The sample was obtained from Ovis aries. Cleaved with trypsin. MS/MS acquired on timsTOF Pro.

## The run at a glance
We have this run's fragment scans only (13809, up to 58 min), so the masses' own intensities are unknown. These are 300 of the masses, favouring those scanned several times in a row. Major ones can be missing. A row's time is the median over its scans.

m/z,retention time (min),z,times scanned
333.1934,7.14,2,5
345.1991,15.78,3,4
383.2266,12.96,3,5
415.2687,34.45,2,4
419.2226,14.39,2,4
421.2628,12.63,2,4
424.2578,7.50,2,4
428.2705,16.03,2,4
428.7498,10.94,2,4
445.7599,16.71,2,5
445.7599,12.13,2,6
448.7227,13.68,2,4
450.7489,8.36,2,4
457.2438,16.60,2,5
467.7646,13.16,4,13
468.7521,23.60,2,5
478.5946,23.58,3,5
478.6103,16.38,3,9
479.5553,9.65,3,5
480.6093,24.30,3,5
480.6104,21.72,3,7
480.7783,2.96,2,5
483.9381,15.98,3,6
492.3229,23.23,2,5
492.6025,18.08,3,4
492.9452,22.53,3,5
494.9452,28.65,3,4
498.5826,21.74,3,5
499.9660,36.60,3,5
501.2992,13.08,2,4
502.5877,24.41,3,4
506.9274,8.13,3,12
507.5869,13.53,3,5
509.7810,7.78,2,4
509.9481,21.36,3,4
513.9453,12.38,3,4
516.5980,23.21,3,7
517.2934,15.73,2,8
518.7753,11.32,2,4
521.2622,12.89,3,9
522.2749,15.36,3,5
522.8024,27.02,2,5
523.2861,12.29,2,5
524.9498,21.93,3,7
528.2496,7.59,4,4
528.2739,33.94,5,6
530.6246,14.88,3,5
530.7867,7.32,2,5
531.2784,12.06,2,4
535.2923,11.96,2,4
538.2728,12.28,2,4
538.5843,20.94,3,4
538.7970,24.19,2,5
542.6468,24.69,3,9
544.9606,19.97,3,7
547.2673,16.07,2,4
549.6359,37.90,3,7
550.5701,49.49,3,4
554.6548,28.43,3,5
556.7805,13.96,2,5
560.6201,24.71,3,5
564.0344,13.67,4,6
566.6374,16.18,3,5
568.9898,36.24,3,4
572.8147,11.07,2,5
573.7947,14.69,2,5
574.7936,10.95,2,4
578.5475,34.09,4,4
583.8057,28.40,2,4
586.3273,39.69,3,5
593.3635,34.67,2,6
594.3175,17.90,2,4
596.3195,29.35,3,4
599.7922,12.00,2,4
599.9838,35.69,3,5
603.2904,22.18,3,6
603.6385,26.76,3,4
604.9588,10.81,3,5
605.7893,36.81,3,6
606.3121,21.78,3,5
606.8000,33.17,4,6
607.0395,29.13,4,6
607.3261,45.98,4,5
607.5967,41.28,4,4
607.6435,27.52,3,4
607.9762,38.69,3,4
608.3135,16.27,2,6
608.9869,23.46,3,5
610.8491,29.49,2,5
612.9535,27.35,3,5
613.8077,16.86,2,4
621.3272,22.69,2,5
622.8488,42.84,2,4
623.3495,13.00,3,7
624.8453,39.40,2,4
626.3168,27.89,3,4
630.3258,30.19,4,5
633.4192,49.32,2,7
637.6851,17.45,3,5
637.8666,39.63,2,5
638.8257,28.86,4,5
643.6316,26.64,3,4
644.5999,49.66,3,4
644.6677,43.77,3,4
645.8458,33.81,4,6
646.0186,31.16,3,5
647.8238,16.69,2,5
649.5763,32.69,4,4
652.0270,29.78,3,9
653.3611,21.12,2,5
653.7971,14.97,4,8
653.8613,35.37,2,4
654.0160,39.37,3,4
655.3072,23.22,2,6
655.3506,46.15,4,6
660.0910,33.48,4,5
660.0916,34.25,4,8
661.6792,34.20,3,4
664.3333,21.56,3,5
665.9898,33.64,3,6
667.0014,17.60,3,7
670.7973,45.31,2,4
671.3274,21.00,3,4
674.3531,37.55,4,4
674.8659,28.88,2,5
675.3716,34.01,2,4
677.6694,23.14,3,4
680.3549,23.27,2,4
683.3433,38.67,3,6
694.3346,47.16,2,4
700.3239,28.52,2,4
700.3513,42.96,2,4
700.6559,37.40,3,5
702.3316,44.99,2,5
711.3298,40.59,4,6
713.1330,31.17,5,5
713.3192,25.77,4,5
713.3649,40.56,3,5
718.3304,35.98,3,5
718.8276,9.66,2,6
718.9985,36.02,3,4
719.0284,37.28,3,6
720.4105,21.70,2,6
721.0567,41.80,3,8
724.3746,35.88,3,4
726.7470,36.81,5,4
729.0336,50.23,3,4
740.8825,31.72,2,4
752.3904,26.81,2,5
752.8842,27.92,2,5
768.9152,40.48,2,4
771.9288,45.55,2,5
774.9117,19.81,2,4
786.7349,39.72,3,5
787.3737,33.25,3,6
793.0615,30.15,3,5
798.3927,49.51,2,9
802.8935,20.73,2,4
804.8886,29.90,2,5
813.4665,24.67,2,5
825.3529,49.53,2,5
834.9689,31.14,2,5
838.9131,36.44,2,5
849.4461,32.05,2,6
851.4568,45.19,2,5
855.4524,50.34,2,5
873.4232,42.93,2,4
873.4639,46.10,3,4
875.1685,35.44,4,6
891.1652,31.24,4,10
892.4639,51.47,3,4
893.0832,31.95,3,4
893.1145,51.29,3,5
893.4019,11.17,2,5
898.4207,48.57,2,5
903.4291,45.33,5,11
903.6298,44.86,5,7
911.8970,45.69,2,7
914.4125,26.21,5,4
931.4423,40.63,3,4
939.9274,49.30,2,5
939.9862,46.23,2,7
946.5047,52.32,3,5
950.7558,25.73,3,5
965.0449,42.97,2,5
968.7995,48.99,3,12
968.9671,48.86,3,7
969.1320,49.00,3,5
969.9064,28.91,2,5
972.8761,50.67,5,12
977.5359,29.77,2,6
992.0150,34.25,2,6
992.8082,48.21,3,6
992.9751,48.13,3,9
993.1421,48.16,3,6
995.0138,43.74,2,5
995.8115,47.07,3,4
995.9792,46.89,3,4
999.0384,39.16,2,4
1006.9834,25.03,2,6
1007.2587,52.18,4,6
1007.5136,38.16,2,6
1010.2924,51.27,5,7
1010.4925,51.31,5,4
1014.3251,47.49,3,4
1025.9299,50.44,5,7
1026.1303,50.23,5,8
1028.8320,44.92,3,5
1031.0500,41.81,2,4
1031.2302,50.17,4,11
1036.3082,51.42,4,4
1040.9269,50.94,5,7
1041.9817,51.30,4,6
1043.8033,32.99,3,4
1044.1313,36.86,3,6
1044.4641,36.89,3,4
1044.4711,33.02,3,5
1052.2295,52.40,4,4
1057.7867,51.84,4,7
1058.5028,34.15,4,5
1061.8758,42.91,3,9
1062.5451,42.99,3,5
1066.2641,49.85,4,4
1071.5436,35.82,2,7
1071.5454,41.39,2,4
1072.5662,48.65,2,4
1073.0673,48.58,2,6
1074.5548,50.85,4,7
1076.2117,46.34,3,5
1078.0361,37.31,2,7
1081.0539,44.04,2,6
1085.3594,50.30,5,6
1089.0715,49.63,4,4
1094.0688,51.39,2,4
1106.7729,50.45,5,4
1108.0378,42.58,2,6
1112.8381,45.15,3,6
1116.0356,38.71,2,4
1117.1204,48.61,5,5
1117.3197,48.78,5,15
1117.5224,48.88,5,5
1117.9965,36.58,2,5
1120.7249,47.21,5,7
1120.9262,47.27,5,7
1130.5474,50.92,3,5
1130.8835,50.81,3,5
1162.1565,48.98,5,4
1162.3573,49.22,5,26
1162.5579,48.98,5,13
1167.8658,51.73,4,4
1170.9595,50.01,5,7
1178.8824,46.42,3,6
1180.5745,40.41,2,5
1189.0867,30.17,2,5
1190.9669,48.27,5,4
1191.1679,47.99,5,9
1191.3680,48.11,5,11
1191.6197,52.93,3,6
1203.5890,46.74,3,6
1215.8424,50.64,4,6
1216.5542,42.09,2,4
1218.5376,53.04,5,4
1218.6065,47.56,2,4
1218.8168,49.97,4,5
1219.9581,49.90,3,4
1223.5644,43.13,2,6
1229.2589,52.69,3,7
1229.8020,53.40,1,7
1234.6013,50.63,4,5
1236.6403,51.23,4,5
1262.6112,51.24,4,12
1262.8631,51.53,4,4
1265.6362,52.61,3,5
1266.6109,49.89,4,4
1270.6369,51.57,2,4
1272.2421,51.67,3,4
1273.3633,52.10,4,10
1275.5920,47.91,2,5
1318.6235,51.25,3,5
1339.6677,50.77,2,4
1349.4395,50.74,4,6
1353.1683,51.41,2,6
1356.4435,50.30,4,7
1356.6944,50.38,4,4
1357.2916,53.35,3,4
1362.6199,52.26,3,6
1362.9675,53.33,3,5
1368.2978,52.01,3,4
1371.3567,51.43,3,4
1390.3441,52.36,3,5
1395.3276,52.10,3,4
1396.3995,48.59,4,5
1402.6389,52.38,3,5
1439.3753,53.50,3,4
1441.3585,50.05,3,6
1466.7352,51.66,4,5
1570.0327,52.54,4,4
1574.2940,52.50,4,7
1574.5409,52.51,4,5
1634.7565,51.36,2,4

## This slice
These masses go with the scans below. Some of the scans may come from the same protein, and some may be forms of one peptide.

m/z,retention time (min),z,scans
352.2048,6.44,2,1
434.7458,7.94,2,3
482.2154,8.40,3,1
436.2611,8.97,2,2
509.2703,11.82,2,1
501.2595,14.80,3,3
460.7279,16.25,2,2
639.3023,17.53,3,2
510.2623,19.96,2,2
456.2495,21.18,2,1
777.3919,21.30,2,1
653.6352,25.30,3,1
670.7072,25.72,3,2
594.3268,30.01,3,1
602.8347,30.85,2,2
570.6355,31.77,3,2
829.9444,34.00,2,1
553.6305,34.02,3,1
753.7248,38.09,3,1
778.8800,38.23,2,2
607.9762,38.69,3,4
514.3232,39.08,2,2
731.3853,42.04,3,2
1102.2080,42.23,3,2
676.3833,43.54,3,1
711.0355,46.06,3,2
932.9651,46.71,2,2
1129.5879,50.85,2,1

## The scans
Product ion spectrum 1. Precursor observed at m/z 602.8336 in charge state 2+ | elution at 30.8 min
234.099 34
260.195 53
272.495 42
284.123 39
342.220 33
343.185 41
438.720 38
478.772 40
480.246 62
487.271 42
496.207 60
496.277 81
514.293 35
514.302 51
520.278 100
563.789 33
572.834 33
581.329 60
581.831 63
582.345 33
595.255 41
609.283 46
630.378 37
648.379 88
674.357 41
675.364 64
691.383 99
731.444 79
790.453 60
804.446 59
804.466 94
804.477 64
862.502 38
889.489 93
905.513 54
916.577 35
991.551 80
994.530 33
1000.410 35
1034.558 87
Annotated peaks: y2 260.195; b5-H2O 496.277; b5 514.293; y4 520.278; y5-NH3 674.357; y5 691.383; y6 804.466; y7 905.513; y8 1034.558
Candidate peptides:
  AVETLK(+43.01)EMIK, 0.90
From: Pyruvate kinase (JEQ12_017855, A0A836A8U4)

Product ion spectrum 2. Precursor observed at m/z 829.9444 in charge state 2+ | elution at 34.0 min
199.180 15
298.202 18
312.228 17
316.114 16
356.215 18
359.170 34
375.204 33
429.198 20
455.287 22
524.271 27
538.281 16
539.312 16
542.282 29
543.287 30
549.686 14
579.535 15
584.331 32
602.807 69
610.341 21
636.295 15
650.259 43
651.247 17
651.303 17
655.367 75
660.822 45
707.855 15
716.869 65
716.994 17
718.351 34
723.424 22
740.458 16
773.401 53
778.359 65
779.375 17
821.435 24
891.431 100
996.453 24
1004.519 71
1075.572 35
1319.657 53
Annotated peaks: a2 199.180; internal DEA 316.114; y3 375.204; internal LDEA 429.198; b4 455.287; y9^2 538.281; b5 584.331; y10^2 602.807; y5 650.259; y11-H2O^2 651.303; b6 655.367; y12-H2O^2 707.855; y12^2 716.869; y13^2 773.401; y6 778.359; precursor-NH3^2 821.435; y7 891.431; y8 1004.519; y9 1075.572
Candidate peptides:
  LLLDEAILKC(+57.02)DAER, 0.99
From: Serine--tRNA ligase, cytoplasmic (JEQ12_000630, A0A836ALT0)

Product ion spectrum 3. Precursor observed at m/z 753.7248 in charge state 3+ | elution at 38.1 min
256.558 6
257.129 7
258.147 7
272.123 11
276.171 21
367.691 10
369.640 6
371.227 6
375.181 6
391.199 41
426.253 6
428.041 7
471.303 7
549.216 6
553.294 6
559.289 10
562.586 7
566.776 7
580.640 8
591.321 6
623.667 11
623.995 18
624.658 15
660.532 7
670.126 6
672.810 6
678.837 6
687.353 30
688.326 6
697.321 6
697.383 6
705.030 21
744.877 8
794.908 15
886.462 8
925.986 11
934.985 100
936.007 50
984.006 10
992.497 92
Annotated peaks: b2 276.171; b3 391.199; b5 559.289; y9^2 566.776; y11-NH3^2 678.837; y11^2 687.353; b13-H2O^2 697.383; y12^2 744.877; b8 886.462; y16-H2O^2 925.986; y16^2 934.985; y17^2 992.497
Candidate peptides:
  FKDPALVDQLVNADSEWRR, 0.90
From: Serine--tRNA ligase, cytoplasmic (JEQ12_000630, A0A836ALT0)

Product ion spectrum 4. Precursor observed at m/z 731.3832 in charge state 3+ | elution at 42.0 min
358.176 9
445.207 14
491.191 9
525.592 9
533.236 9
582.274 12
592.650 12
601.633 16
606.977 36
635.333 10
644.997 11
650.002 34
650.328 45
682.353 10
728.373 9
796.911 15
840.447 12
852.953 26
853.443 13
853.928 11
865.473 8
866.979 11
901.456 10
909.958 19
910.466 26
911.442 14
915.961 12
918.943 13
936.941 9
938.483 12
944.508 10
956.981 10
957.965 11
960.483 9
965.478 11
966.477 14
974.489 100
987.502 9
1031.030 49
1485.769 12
Annotated peaks: b4-H2O 445.207; b16^2 852.953; y16^2 865.473; b17-NH3^2 901.456; b18-H2O^2 965.478; b18^2 974.489; b19^2 1031.030
Candidate peptides:
  VSEFSGANKEKLEATINELI, 0.90
From: Thioredoxin (TXN, P50413)

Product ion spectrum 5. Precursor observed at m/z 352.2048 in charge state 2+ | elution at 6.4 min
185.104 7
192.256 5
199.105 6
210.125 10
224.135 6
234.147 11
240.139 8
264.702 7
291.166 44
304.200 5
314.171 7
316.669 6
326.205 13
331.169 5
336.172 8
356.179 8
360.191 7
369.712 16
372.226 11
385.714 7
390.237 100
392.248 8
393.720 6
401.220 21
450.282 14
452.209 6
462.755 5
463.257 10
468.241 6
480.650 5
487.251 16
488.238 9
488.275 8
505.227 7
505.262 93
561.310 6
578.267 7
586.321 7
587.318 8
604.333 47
Annotated peaks: y2 234.147; y3 291.166; b3 314.171; y4-H2O 372.226; y4 390.237; y5-H2O 487.251; y5-NH3 488.238; y5 505.262; y6-H2O 586.321; y6 604.333
Candidate peptides:
  VVDVGSK, 0.99
From: Pyruvate kinase (JEQ12_017855, A0A836A8U4)

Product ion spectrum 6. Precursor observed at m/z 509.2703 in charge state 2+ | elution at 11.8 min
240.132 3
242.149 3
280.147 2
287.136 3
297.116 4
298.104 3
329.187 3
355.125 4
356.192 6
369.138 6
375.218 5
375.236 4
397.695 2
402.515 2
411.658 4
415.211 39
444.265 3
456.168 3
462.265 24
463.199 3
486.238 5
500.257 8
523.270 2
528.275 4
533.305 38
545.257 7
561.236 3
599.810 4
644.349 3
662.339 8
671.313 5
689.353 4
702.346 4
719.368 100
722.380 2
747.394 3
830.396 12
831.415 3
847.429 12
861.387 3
Annotated peaks: internal LQ 242.149; b4 356.192; y3 375.236; y8-H2O^2 415.211; y4 462.265; precursor-H2O^2 500.257; y5 533.305; y6 662.339; y7-NH3 702.346; y7 719.368; y8-NH3 830.396; y8 847.429
Candidate peptides:
  GLQGEASSLR, 0.99
From: Hexokinase-3 (JEQ12_016604, A0A836A3L7)

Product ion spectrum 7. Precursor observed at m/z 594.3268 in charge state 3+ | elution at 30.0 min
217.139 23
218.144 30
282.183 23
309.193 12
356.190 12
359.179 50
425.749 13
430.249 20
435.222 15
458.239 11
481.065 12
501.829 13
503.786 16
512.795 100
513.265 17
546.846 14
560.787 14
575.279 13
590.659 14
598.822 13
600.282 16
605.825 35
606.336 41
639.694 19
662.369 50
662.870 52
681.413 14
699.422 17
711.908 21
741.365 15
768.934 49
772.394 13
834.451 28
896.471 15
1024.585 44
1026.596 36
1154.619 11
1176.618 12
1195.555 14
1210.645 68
Annotated peaks: a2 217.139; b3 359.179; a4 430.249; b4 458.239; y9-H2O^2 503.786; y9^2 512.795; y11^2 605.825; y12^2 662.369; y12^2 iso1 662.870; y6-H2O 681.413; y6 699.422; y13^2 711.908; y14^2 768.934; y15^2 834.451; y9 1024.585; y11 1210.645
Candidate peptides:
  IMNVIGEPIDERGPIK, 0.90
From: ATP synthase subunit beta (JEQ12_014590, A0A836AL76)

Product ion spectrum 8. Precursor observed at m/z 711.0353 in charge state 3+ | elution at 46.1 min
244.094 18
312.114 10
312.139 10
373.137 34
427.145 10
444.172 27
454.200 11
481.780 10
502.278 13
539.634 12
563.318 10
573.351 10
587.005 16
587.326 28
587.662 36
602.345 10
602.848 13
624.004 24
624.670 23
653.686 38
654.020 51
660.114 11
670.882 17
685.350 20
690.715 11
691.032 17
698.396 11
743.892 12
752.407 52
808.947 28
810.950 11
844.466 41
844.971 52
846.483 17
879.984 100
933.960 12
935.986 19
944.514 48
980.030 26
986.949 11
Annotated peaks: b2 244.094; b3 373.137; b4 444.172; y7^2 481.780; y4 573.351; y9^2 602.345; y9^2 iso1 602.848; y16^3 653.686; y16^3 iso1 654.020; y10^2 670.882; y5-NH3 685.350; y11-NH3^2 743.892; y11^2 752.407; y12^2 808.947; y13^2 844.466; y13^2 iso1 844.971; y14^2 879.984; y15-NH3^2 935.986; y15^2 944.514; y16^2 980.030
Candidate peptides:
  (+43.01)-EAEAAIYHLQLFEELRR, 0.90
From: a variant or close relative of Pyruvate kinase (JEQ12_017855, A0A836A8U4)

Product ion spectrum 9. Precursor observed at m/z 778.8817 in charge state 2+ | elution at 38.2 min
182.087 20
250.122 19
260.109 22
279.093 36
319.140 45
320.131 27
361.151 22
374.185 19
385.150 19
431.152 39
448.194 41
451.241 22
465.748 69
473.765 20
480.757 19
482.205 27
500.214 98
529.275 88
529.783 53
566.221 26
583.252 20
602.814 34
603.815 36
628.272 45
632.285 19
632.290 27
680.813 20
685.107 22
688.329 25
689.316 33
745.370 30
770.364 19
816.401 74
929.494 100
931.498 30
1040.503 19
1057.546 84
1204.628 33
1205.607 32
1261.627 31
Annotated peaks: b2 260.109; y2-NH3 279.093; internal FGN 319.140; b3 361.151; y4-H2O 482.205; y4 500.214; b9^2 529.275; b10^2 602.814; y5 628.272; b5 632.285; b6 745.370; precursor-NH3^2 770.364; b7 816.401; b8 929.494; b9-NH3 1040.503; b9 1057.546; b10 1204.628; b11 1261.627
Candidate peptides:
  C(+57.02)VTDRLAIQFGNY, 0.99
From: Biglycan (BGN, O46390)

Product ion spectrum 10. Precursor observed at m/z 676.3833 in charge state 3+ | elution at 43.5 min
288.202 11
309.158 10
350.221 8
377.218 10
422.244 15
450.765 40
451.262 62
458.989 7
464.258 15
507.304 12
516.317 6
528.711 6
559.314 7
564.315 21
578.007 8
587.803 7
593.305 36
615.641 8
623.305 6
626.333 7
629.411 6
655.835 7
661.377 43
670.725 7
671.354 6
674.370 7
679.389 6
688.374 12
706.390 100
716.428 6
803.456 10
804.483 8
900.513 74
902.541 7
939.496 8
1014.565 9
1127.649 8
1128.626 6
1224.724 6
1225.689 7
Annotated peaks: y2 288.202; internal PPN 309.158; internal HLV 350.221; internal IPPN 422.244; y8^2 450.765; b4 464.258; y9^2 507.304; y4 516.317; b10^2 564.315; b5 593.305; y5 629.411; y12^2 661.377; b6-H2O 688.374; b6 706.390; y6 716.428; b7 803.456; y8 900.513; y10 1127.649
Candidate peptides:
  NHLVEIPPNLPSSLVELR, 0.99
From: Biglycan (BGN, O46390)

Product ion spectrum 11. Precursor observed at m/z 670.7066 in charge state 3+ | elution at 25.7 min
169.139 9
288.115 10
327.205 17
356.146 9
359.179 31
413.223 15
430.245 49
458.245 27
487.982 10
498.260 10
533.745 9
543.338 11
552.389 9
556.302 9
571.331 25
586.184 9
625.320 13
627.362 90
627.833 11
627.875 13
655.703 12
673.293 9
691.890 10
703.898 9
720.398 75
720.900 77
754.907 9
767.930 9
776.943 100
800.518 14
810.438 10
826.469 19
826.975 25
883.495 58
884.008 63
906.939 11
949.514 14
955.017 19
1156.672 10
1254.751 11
Compared with scan 7, this peptide measures about 229.14 Da heavier. Shared peaks include scan 7's b3 and b4. Shifted by that mass, divided by the ion's charge: scan 7's y9^2 to 627.362 (y11^2 here), y11^2 to 720.398 (y13^2 here), y12^2 to 776.943 (y14^2 here), y13^2 to 826.469 (y15^2 here), y14^2 to 883.495 (y16^2 here).
Annotated peaks: internal NVI 327.205; b3 359.179; b4 458.245; a5 543.338; b5 571.331; y11^2 627.362; y12^2 691.890; y13^2 720.398; y13^2 iso1 720.900; y14-H2O^2 767.930; y14^2 776.943; y15^2 826.469; y15^2 iso1 826.975; y16^2 883.495; b9-H2O 949.514; y10 1156.672
Candidate peptides:
  IMNVIGEPIDERGPIKTK, 0.90
From: ATP synthase subunit beta (JEQ12_014590, A0A836AL76)

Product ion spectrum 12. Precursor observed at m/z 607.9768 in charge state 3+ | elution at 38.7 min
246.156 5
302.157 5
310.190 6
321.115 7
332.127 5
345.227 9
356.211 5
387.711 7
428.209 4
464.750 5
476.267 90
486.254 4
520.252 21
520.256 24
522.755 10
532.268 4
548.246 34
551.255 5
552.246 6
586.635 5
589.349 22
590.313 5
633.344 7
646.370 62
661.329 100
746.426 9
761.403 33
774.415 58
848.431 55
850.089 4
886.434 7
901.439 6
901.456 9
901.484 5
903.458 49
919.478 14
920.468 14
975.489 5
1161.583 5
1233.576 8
Annotated peaks: y2 246.156; y3 345.227; b6^2 387.711; y4 476.267; a4 520.252; b9-NH3^2 522.755; b4 548.246; y5 589.349; y6 646.370; b5 661.329; y7 761.403; b6 774.415; y8 848.431; b7-NH3 886.434; y9-H2O 901.456; b7 903.458; y11 1161.583; b11 1233.576
Candidate peptides:
  RFDEILEASDGIMVAR, 0.99
From: Pyruvate kinase (JEQ12_017855, A0A836A8U4)

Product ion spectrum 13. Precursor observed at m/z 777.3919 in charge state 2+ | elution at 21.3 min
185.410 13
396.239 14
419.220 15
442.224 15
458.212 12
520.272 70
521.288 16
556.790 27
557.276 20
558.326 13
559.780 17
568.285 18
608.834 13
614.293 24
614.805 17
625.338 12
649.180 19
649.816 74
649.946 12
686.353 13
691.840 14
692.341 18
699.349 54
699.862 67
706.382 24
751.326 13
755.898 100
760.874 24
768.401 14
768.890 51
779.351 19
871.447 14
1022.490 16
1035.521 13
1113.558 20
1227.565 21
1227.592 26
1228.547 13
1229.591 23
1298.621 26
Annotated peaks: no ion series assigned
Candidate peptides: no confident match

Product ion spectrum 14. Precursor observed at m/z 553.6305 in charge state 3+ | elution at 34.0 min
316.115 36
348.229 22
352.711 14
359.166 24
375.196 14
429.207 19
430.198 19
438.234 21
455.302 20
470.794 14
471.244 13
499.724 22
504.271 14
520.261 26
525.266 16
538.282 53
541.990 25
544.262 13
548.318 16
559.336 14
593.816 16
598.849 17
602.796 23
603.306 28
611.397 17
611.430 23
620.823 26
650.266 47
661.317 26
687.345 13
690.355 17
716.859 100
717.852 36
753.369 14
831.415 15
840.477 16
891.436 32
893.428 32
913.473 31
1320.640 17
Same neutral mass as scan 2, at another charge and at about the same time. The peaks in common include that scan's y3, y5, y7, y9^2, y10^2 and y12^2.
Annotated peaks: internal DEA 316.115; y3 375.196; internal LLDE 471.244; y9^2 538.282; y10^2 602.796; y5 650.266; y12^2 716.859; y7 891.436
Candidate peptides:
  LLLDEAILKC(+57.02)DAER, 0.90
From: Serine--tRNA ligase, cytoplasmic (JEQ12_000630, A0A836ALT0)

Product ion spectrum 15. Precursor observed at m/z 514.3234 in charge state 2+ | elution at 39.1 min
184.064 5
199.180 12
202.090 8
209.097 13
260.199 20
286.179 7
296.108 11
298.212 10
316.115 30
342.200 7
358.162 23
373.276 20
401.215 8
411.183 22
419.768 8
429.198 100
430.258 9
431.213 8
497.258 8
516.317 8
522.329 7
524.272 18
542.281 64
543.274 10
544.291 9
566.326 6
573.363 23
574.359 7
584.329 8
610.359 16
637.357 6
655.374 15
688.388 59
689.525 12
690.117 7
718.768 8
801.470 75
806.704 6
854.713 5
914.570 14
Compared with scan 2, the neutral mass is about 631.24 Da lighter. The peaks in common include scan 2's b5 and b6. Moved by the same mass: that scan's y8 to 373.276 (y3 here).
Annotated peaks: a2 199.180; y2 260.199; internal AIL 298.212; internal DEA 316.115; internal LDE 358.162; y3 373.276; internal LDEA 429.198; b5-H2O 566.326; y5 573.363; b5 584.329; b6-H2O 637.357; b6 655.374; y6 688.388; y7 801.470; y8 914.570
Candidate peptides:
  LLLDEAILK, 0.99
From: Serine--tRNA ligase, cytoplasmic (JEQ12_000630, A0A836ALT0)

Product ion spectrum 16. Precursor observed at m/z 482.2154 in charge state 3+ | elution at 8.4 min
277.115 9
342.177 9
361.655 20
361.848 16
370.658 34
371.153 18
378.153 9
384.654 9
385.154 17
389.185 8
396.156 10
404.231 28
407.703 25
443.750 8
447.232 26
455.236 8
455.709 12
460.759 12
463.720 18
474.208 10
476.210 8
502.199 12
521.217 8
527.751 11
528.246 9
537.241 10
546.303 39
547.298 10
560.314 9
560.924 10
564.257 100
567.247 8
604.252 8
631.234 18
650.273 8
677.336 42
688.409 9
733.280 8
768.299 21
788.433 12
Annotated peaks: b6^2 384.654; y3 404.231; y6^2 407.703; y7-NH3^2 463.720; precursor-H2O^3 476.210; b4 502.199; b8^2 521.217; y8-H2O^2 527.751; y4 564.257; b5 631.234; y5 677.336; b6 768.299
Candidate peptides:
  C(+39.99)TKEEHLC(+57.02)TQR, 0.70
  anything else, 0.30
From: Uncharacterized protein (PARVG, A0AC11DTG9), if the peptide is right

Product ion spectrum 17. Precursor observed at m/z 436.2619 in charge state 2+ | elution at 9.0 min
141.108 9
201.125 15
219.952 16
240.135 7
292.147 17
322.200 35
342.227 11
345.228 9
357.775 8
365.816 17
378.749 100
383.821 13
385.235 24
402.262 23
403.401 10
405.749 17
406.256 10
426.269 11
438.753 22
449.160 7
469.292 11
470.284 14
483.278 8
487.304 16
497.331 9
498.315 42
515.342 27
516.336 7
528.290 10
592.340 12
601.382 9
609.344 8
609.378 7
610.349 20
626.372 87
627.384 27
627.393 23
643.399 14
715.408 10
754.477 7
Annotated peaks: a2 201.125; y5^2 322.200; y6^2 378.749; y3-NH3 385.235; y3 402.262; internal IQLA 426.269; internal QLAR 469.292; y4-H2O 497.331; y4-NH3 498.315; y4 515.342; y5-NH3 626.372; y5 643.399
Candidate peptides:
  DIQLARR, 0.75
  anything else, 0.25
From: Histone H2A (JEQ12_000787, A0A836D6V4), if the peptide is right

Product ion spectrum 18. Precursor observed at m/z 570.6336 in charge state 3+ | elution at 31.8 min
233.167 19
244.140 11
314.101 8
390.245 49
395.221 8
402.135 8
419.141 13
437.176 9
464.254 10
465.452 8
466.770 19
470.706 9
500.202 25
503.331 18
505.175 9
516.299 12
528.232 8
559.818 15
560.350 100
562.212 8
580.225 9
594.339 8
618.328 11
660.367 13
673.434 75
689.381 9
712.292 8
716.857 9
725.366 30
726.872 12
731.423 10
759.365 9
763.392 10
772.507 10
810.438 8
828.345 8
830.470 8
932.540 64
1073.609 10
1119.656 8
Annotated peaks: a2 233.167; y3 390.245; internal SEDS 419.141; y8^2 466.770; y4 503.331; y9^2 516.299; y10^2 559.818; y5 560.350; y6 673.434; y13-NH3^2 716.857; y13^2 725.366; y7 772.507; y8 932.540
Candidate peptides:
  FLSEDSVC(+57.02)VLGISKR, 0.99
From: Phosphofructokinase, platelet (PFKP, A0AC11B8M6)

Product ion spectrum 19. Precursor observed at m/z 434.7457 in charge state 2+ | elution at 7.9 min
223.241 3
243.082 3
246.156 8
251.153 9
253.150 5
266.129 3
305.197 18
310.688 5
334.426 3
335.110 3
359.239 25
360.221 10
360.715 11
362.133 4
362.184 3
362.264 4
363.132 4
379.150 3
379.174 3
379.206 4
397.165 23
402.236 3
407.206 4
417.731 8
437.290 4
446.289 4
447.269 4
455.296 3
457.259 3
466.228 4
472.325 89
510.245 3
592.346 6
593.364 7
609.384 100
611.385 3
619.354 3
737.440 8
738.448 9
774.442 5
Annotated peaks: b2-NH3 243.082; y2 246.156; y5^2 305.197; y3 359.239; y6-NH3^2 360.715; b3-H2O 379.150; internal QHL 379.206; b3 397.165; y4-NH3 455.296; y4 472.325; b4 510.245; y5 609.384; y6 737.440
Candidate peptides:
  MQHLIAR, 0.99
From: Pyruvate kinase (JEQ12_017855, A0A836A8U4)

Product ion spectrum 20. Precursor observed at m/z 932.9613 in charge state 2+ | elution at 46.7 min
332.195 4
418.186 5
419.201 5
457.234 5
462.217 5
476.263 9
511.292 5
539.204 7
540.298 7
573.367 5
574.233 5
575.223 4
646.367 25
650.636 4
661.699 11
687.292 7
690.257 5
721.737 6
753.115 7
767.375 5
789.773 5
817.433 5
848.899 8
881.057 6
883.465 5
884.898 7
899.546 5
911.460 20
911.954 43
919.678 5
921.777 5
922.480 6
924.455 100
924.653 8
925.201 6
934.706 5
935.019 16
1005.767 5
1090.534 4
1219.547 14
Annotated peaks: no ion series assigned
Candidate peptides: not identified

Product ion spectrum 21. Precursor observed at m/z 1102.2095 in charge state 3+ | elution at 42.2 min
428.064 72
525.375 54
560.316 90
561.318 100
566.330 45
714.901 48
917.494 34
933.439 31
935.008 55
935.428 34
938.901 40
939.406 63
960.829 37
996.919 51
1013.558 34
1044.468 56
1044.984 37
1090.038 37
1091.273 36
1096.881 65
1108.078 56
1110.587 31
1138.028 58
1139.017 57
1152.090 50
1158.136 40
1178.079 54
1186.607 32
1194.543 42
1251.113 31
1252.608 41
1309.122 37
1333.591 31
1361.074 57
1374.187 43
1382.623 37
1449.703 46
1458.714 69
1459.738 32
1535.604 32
Annotated peaks: b5 525.375; y5 560.316; b10^2 566.330; b13^2 714.901; b8 917.494; y8 933.439; b17^2 935.008; y17^2 938.901; y17^2 iso1 939.406; b9-NH3 1013.558; y21^2 1138.028; b22-NH3^2 1178.079; b22^2 1186.607; y22^2 1194.543; b23^2 1251.113; b27-NH3^2 1449.703
Candidate peptides:
  ALKVLDNYLTSPLPDEVDETSAEDEGISQR, 0.90
From: Chloride intracellular channel protein (JEQ12_010493, A0A6P3ENU0)

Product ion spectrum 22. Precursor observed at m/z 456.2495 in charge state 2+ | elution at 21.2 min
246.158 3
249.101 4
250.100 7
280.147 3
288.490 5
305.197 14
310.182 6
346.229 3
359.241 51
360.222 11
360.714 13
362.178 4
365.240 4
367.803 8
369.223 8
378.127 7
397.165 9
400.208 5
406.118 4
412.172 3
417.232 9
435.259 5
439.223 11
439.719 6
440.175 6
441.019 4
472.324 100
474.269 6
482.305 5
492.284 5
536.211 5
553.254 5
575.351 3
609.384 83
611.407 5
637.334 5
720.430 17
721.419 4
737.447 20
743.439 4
Against scan 19, this peptide measures about 43.01 Da heavier. Shared peaks include scan 19's y2, y3, y4, y5, y5^2 and y6. Shifted by that mass: scan 19's b3 to 440.175, b4 to 553.254.
Annotated peaks: y2 246.158; y5^2 305.197; y3 359.241; y6-NH3^2 360.714; y6^2 369.223; a3 412.172; b3 440.175; y4 472.324; b4 553.254; y5 609.384; y6 737.447
Candidate peptides:
  (+43.01)-MQHLIAR, 0.85
  anything else, 0.15
From: Pyruvate kinase (JEQ12_017855, A0A836A8U4)

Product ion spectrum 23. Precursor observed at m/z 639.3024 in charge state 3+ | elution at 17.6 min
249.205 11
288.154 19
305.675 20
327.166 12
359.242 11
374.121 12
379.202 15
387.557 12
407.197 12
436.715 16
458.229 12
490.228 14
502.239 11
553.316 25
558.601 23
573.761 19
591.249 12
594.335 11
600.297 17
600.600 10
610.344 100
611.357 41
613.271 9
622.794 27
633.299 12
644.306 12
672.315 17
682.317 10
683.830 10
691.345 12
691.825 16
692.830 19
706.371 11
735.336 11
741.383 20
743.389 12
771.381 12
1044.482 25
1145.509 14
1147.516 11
Annotated peaks: y6^2 305.675; y3 359.242; b4 407.197; y8^2 436.715; b9^2 458.229; y5 553.316; y6 610.344; y12^2 622.794; precursor-H2O^3 633.299; b6 672.315; y13-H2O^2 682.317; y7 741.383; a7 743.389; b7 771.381; b10 1044.482; y11 1145.509
Candidate peptides:
  SGVYQHVSGEMMGGHAIR, 0.99
From: Cathepsin B (CTSB, P83205)

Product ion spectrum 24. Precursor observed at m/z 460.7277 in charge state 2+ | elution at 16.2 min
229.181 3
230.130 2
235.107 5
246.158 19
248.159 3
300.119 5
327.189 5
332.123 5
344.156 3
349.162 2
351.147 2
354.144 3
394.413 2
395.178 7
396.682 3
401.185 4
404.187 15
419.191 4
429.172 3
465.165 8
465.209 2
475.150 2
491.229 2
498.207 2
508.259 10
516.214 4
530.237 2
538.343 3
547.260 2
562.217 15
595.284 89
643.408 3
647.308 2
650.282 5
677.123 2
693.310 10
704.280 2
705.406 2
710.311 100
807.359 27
Annotated peaks: internal SF 235.107; y2 246.158; internal PDS 300.119; y3-NH3 344.156; y7-H2O^2 395.178; y7^2 404.187; internal DSFD 465.165; y4-NH3 491.229; y4 508.259; internal PDSFD 562.217; y5 595.284; y6 710.311; y7 807.359
Candidate peptides:
  LPDSFDAR, 0.99
From: Cathepsin B (CTSB, P83205)

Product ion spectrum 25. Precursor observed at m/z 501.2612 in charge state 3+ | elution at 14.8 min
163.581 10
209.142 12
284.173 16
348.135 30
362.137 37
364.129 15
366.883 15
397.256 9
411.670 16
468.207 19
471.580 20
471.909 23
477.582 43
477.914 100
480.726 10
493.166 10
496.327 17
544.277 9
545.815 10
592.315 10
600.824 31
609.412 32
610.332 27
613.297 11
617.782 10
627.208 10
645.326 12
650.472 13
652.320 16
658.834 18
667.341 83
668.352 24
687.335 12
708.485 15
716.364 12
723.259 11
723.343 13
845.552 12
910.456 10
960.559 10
Annotated peaks: no ion series assigned
Candidate peptides: none found

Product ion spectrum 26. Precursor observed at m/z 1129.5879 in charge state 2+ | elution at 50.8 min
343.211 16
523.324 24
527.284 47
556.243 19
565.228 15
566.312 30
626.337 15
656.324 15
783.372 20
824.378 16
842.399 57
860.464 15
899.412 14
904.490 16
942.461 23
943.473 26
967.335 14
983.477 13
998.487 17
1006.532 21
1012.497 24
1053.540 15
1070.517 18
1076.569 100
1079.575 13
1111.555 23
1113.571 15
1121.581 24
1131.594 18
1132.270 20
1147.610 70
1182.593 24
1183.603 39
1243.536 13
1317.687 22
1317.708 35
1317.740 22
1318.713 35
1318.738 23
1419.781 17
Annotated peaks: b5 527.284; y4 566.312; b8-H2O 824.378; b8 842.399; b10 998.487; y8 1076.569; b11 1111.555; y9 1147.610; b12 1182.593; y11 1317.708; y11 iso1 1318.713
Candidate peptides:
  IVEGQDAEVGLAPWQVMLFR, 0.90
From: Prothrombin (JEQ12_006507, A0A835ZZW7)

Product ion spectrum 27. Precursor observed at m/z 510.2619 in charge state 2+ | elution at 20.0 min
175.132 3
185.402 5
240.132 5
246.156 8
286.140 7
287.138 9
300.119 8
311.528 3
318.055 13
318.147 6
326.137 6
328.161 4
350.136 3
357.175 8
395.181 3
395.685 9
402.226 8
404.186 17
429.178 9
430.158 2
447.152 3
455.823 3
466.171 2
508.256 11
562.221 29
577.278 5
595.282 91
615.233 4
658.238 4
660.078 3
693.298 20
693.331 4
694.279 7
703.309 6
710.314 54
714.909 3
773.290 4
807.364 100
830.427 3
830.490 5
Compared with scan 24, the neutral mass is about 99.07 Da heavier. Shared peaks include scan 24's y2, y4, y5, y6, y7 and y7^2.
Annotated peaks: y2 246.156; internal PDS 300.119; internal DSF 350.136; y7-H2O^2 395.181; y7^2 404.186; y4 508.256; y5-H2O 577.278; y5 595.282; y6 710.314; y7 807.364
Candidate peptides:
  VLPDSFDAR, 0.99
From: Cathepsin B (CTSB, P83205)

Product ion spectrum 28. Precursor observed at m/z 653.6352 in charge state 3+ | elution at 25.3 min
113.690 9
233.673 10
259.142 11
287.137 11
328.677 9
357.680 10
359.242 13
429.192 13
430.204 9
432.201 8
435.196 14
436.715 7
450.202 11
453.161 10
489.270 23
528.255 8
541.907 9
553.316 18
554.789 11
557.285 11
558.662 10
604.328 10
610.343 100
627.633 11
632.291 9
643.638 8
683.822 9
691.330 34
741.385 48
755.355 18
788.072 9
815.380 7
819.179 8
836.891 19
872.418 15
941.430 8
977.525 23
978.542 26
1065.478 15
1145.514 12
Relative to scan 23, this peptide measures about 43.00 Da heavier. Shared peaks include that scan's y3, y5, y6, y7, y8^2 and y11. Shifted by that mass: scan 23's b4 to 450.202.
Annotated peaks: a3 259.142; b3 287.137; y3 359.242; internal YQH 429.192; y8^2 436.715; b4 450.202; internal VYQH 528.255; y5 553.316; y6 610.343; y13^2 691.330; y7 741.385; y14^2 755.355; y15^2 836.891; y8 872.418; b9-NH3 941.430; y11 1145.514
Candidate peptides:
  (+43.01)-SGVYQHVSGEMMGGHAIR, 0.85
  anything else, 0.15
From: Cathepsin B (CTSB, P83205)

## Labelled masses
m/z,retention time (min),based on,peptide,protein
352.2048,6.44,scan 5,VVDVGSK,Pyruvate kinase (A0A836A8U4)
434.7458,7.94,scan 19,MQHLIAR,Pyruvate kinase (A0A836A8U4)
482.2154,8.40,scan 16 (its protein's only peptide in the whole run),C(+39.99)TKEEHLC(+57.02)TQR (uncertain),"PARVG, if the peptide is right (rests on one peptide)"
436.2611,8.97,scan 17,DIQLARR (uncertain),"Histone H2A (A0A836D6V4), if the peptide is right"
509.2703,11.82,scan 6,GLQGEASSLR,Hexokinase-3 (A0A836A3L7)
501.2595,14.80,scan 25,unlabelled,-
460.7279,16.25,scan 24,LPDSFDAR,CTSB
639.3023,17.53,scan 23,SGVYQHVSGEMMGGHAIR,CTSB
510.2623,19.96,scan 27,VLPDSFDAR,CTSB
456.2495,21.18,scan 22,(+43.01)-MQHLIAR,Pyruvate kinase (A0A836A8U4)
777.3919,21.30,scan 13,unlabelled,-
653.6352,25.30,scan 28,(+43.01)-SGVYQHVSGEMMGGHAIR,CTSB
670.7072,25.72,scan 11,IMNVIGEPIDERGPIKTK,ATP synthase subunit beta (A0A836AL76)
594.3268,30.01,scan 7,IMNVIGEPIDERGPIK,ATP synthase subunit beta (A0A836AL76)
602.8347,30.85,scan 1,AVETLK(+43.01)EMIK,Pyruvate kinase (A0A836A8U4)
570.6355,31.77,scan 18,FLSEDSVC(+57.02)VLGISKR,PFKP
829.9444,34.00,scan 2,LLLDEAILKC(+57.02)DAER,"Serine--tRNA ligase, cytoplasmic (A0A836ALT0)"
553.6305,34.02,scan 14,LLLDEAILKC(+57.02)DAER,"Serine--tRNA ligase, cytoplasmic (A0A836ALT0)"
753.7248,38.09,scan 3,FKDPALVDQLVNADSEWRR,"Serine--tRNA ligase, cytoplasmic (A0A836ALT0)"
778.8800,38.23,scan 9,C(+57.02)VTDRLAIQFGNY,BGN
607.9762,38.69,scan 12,RFDEILEASDGIMVAR,Pyruvate kinase (A0A836A8U4)
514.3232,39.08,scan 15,LLLDEAILK,"Serine--tRNA ligase, cytoplasmic (A0A836ALT0)"
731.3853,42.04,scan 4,VSEFSGANKEKLEATINELI,TXN
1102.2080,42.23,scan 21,ALKVLDNYLTSPLPDEVDETSAEDEGISQR,Chloride intracellular channel protein (A0A6P3ENU0)
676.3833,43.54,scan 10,NHLVEIPPNLPSSLVELR,BGN
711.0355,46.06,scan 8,(+43.01)-EAEAAIYHLQLFEELRR,a variant or close relative of Pyruvate kinase (A0A836A8U4)
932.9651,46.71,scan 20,unlabelled,-
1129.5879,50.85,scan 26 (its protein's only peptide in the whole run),IVEGQDAEVGLAPWQVMLFR,Prothrombin (A0A835ZZW7) (rests on one peptide)

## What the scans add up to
- Scans 1, 5, 8, 12, 19 and 22: 5 peptides of Pyruvate kinase (JEQ12_017855, A0A836A8U4) or of its close relatives.
- Scans 2, 3, 14 and 15: 3 peptides of Serine--tRNA ligase, cytoplasmic (JEQ12_000630, A0A836ALT0). These scans cover residues 1055-1073 and 1136-1149 of its 1542 residues.
- Scans 7 and 11: 2 peptides of ATP synthase subunit beta (JEQ12_014590, A0A836AL76). These scans cover residues 157-174 of its 541 residues.
- Scans 9 and 10: 2 peptides of Biglycan (BGN, O46390). These scans cover residues 149-166 and 355-367 of its 369 residues.
- Scans 23, 24, 27 and 28: 3 peptides of Cathepsin B (CTSB, P83205). These scans cover residues 79-87 and 264-281 of its 335 residues.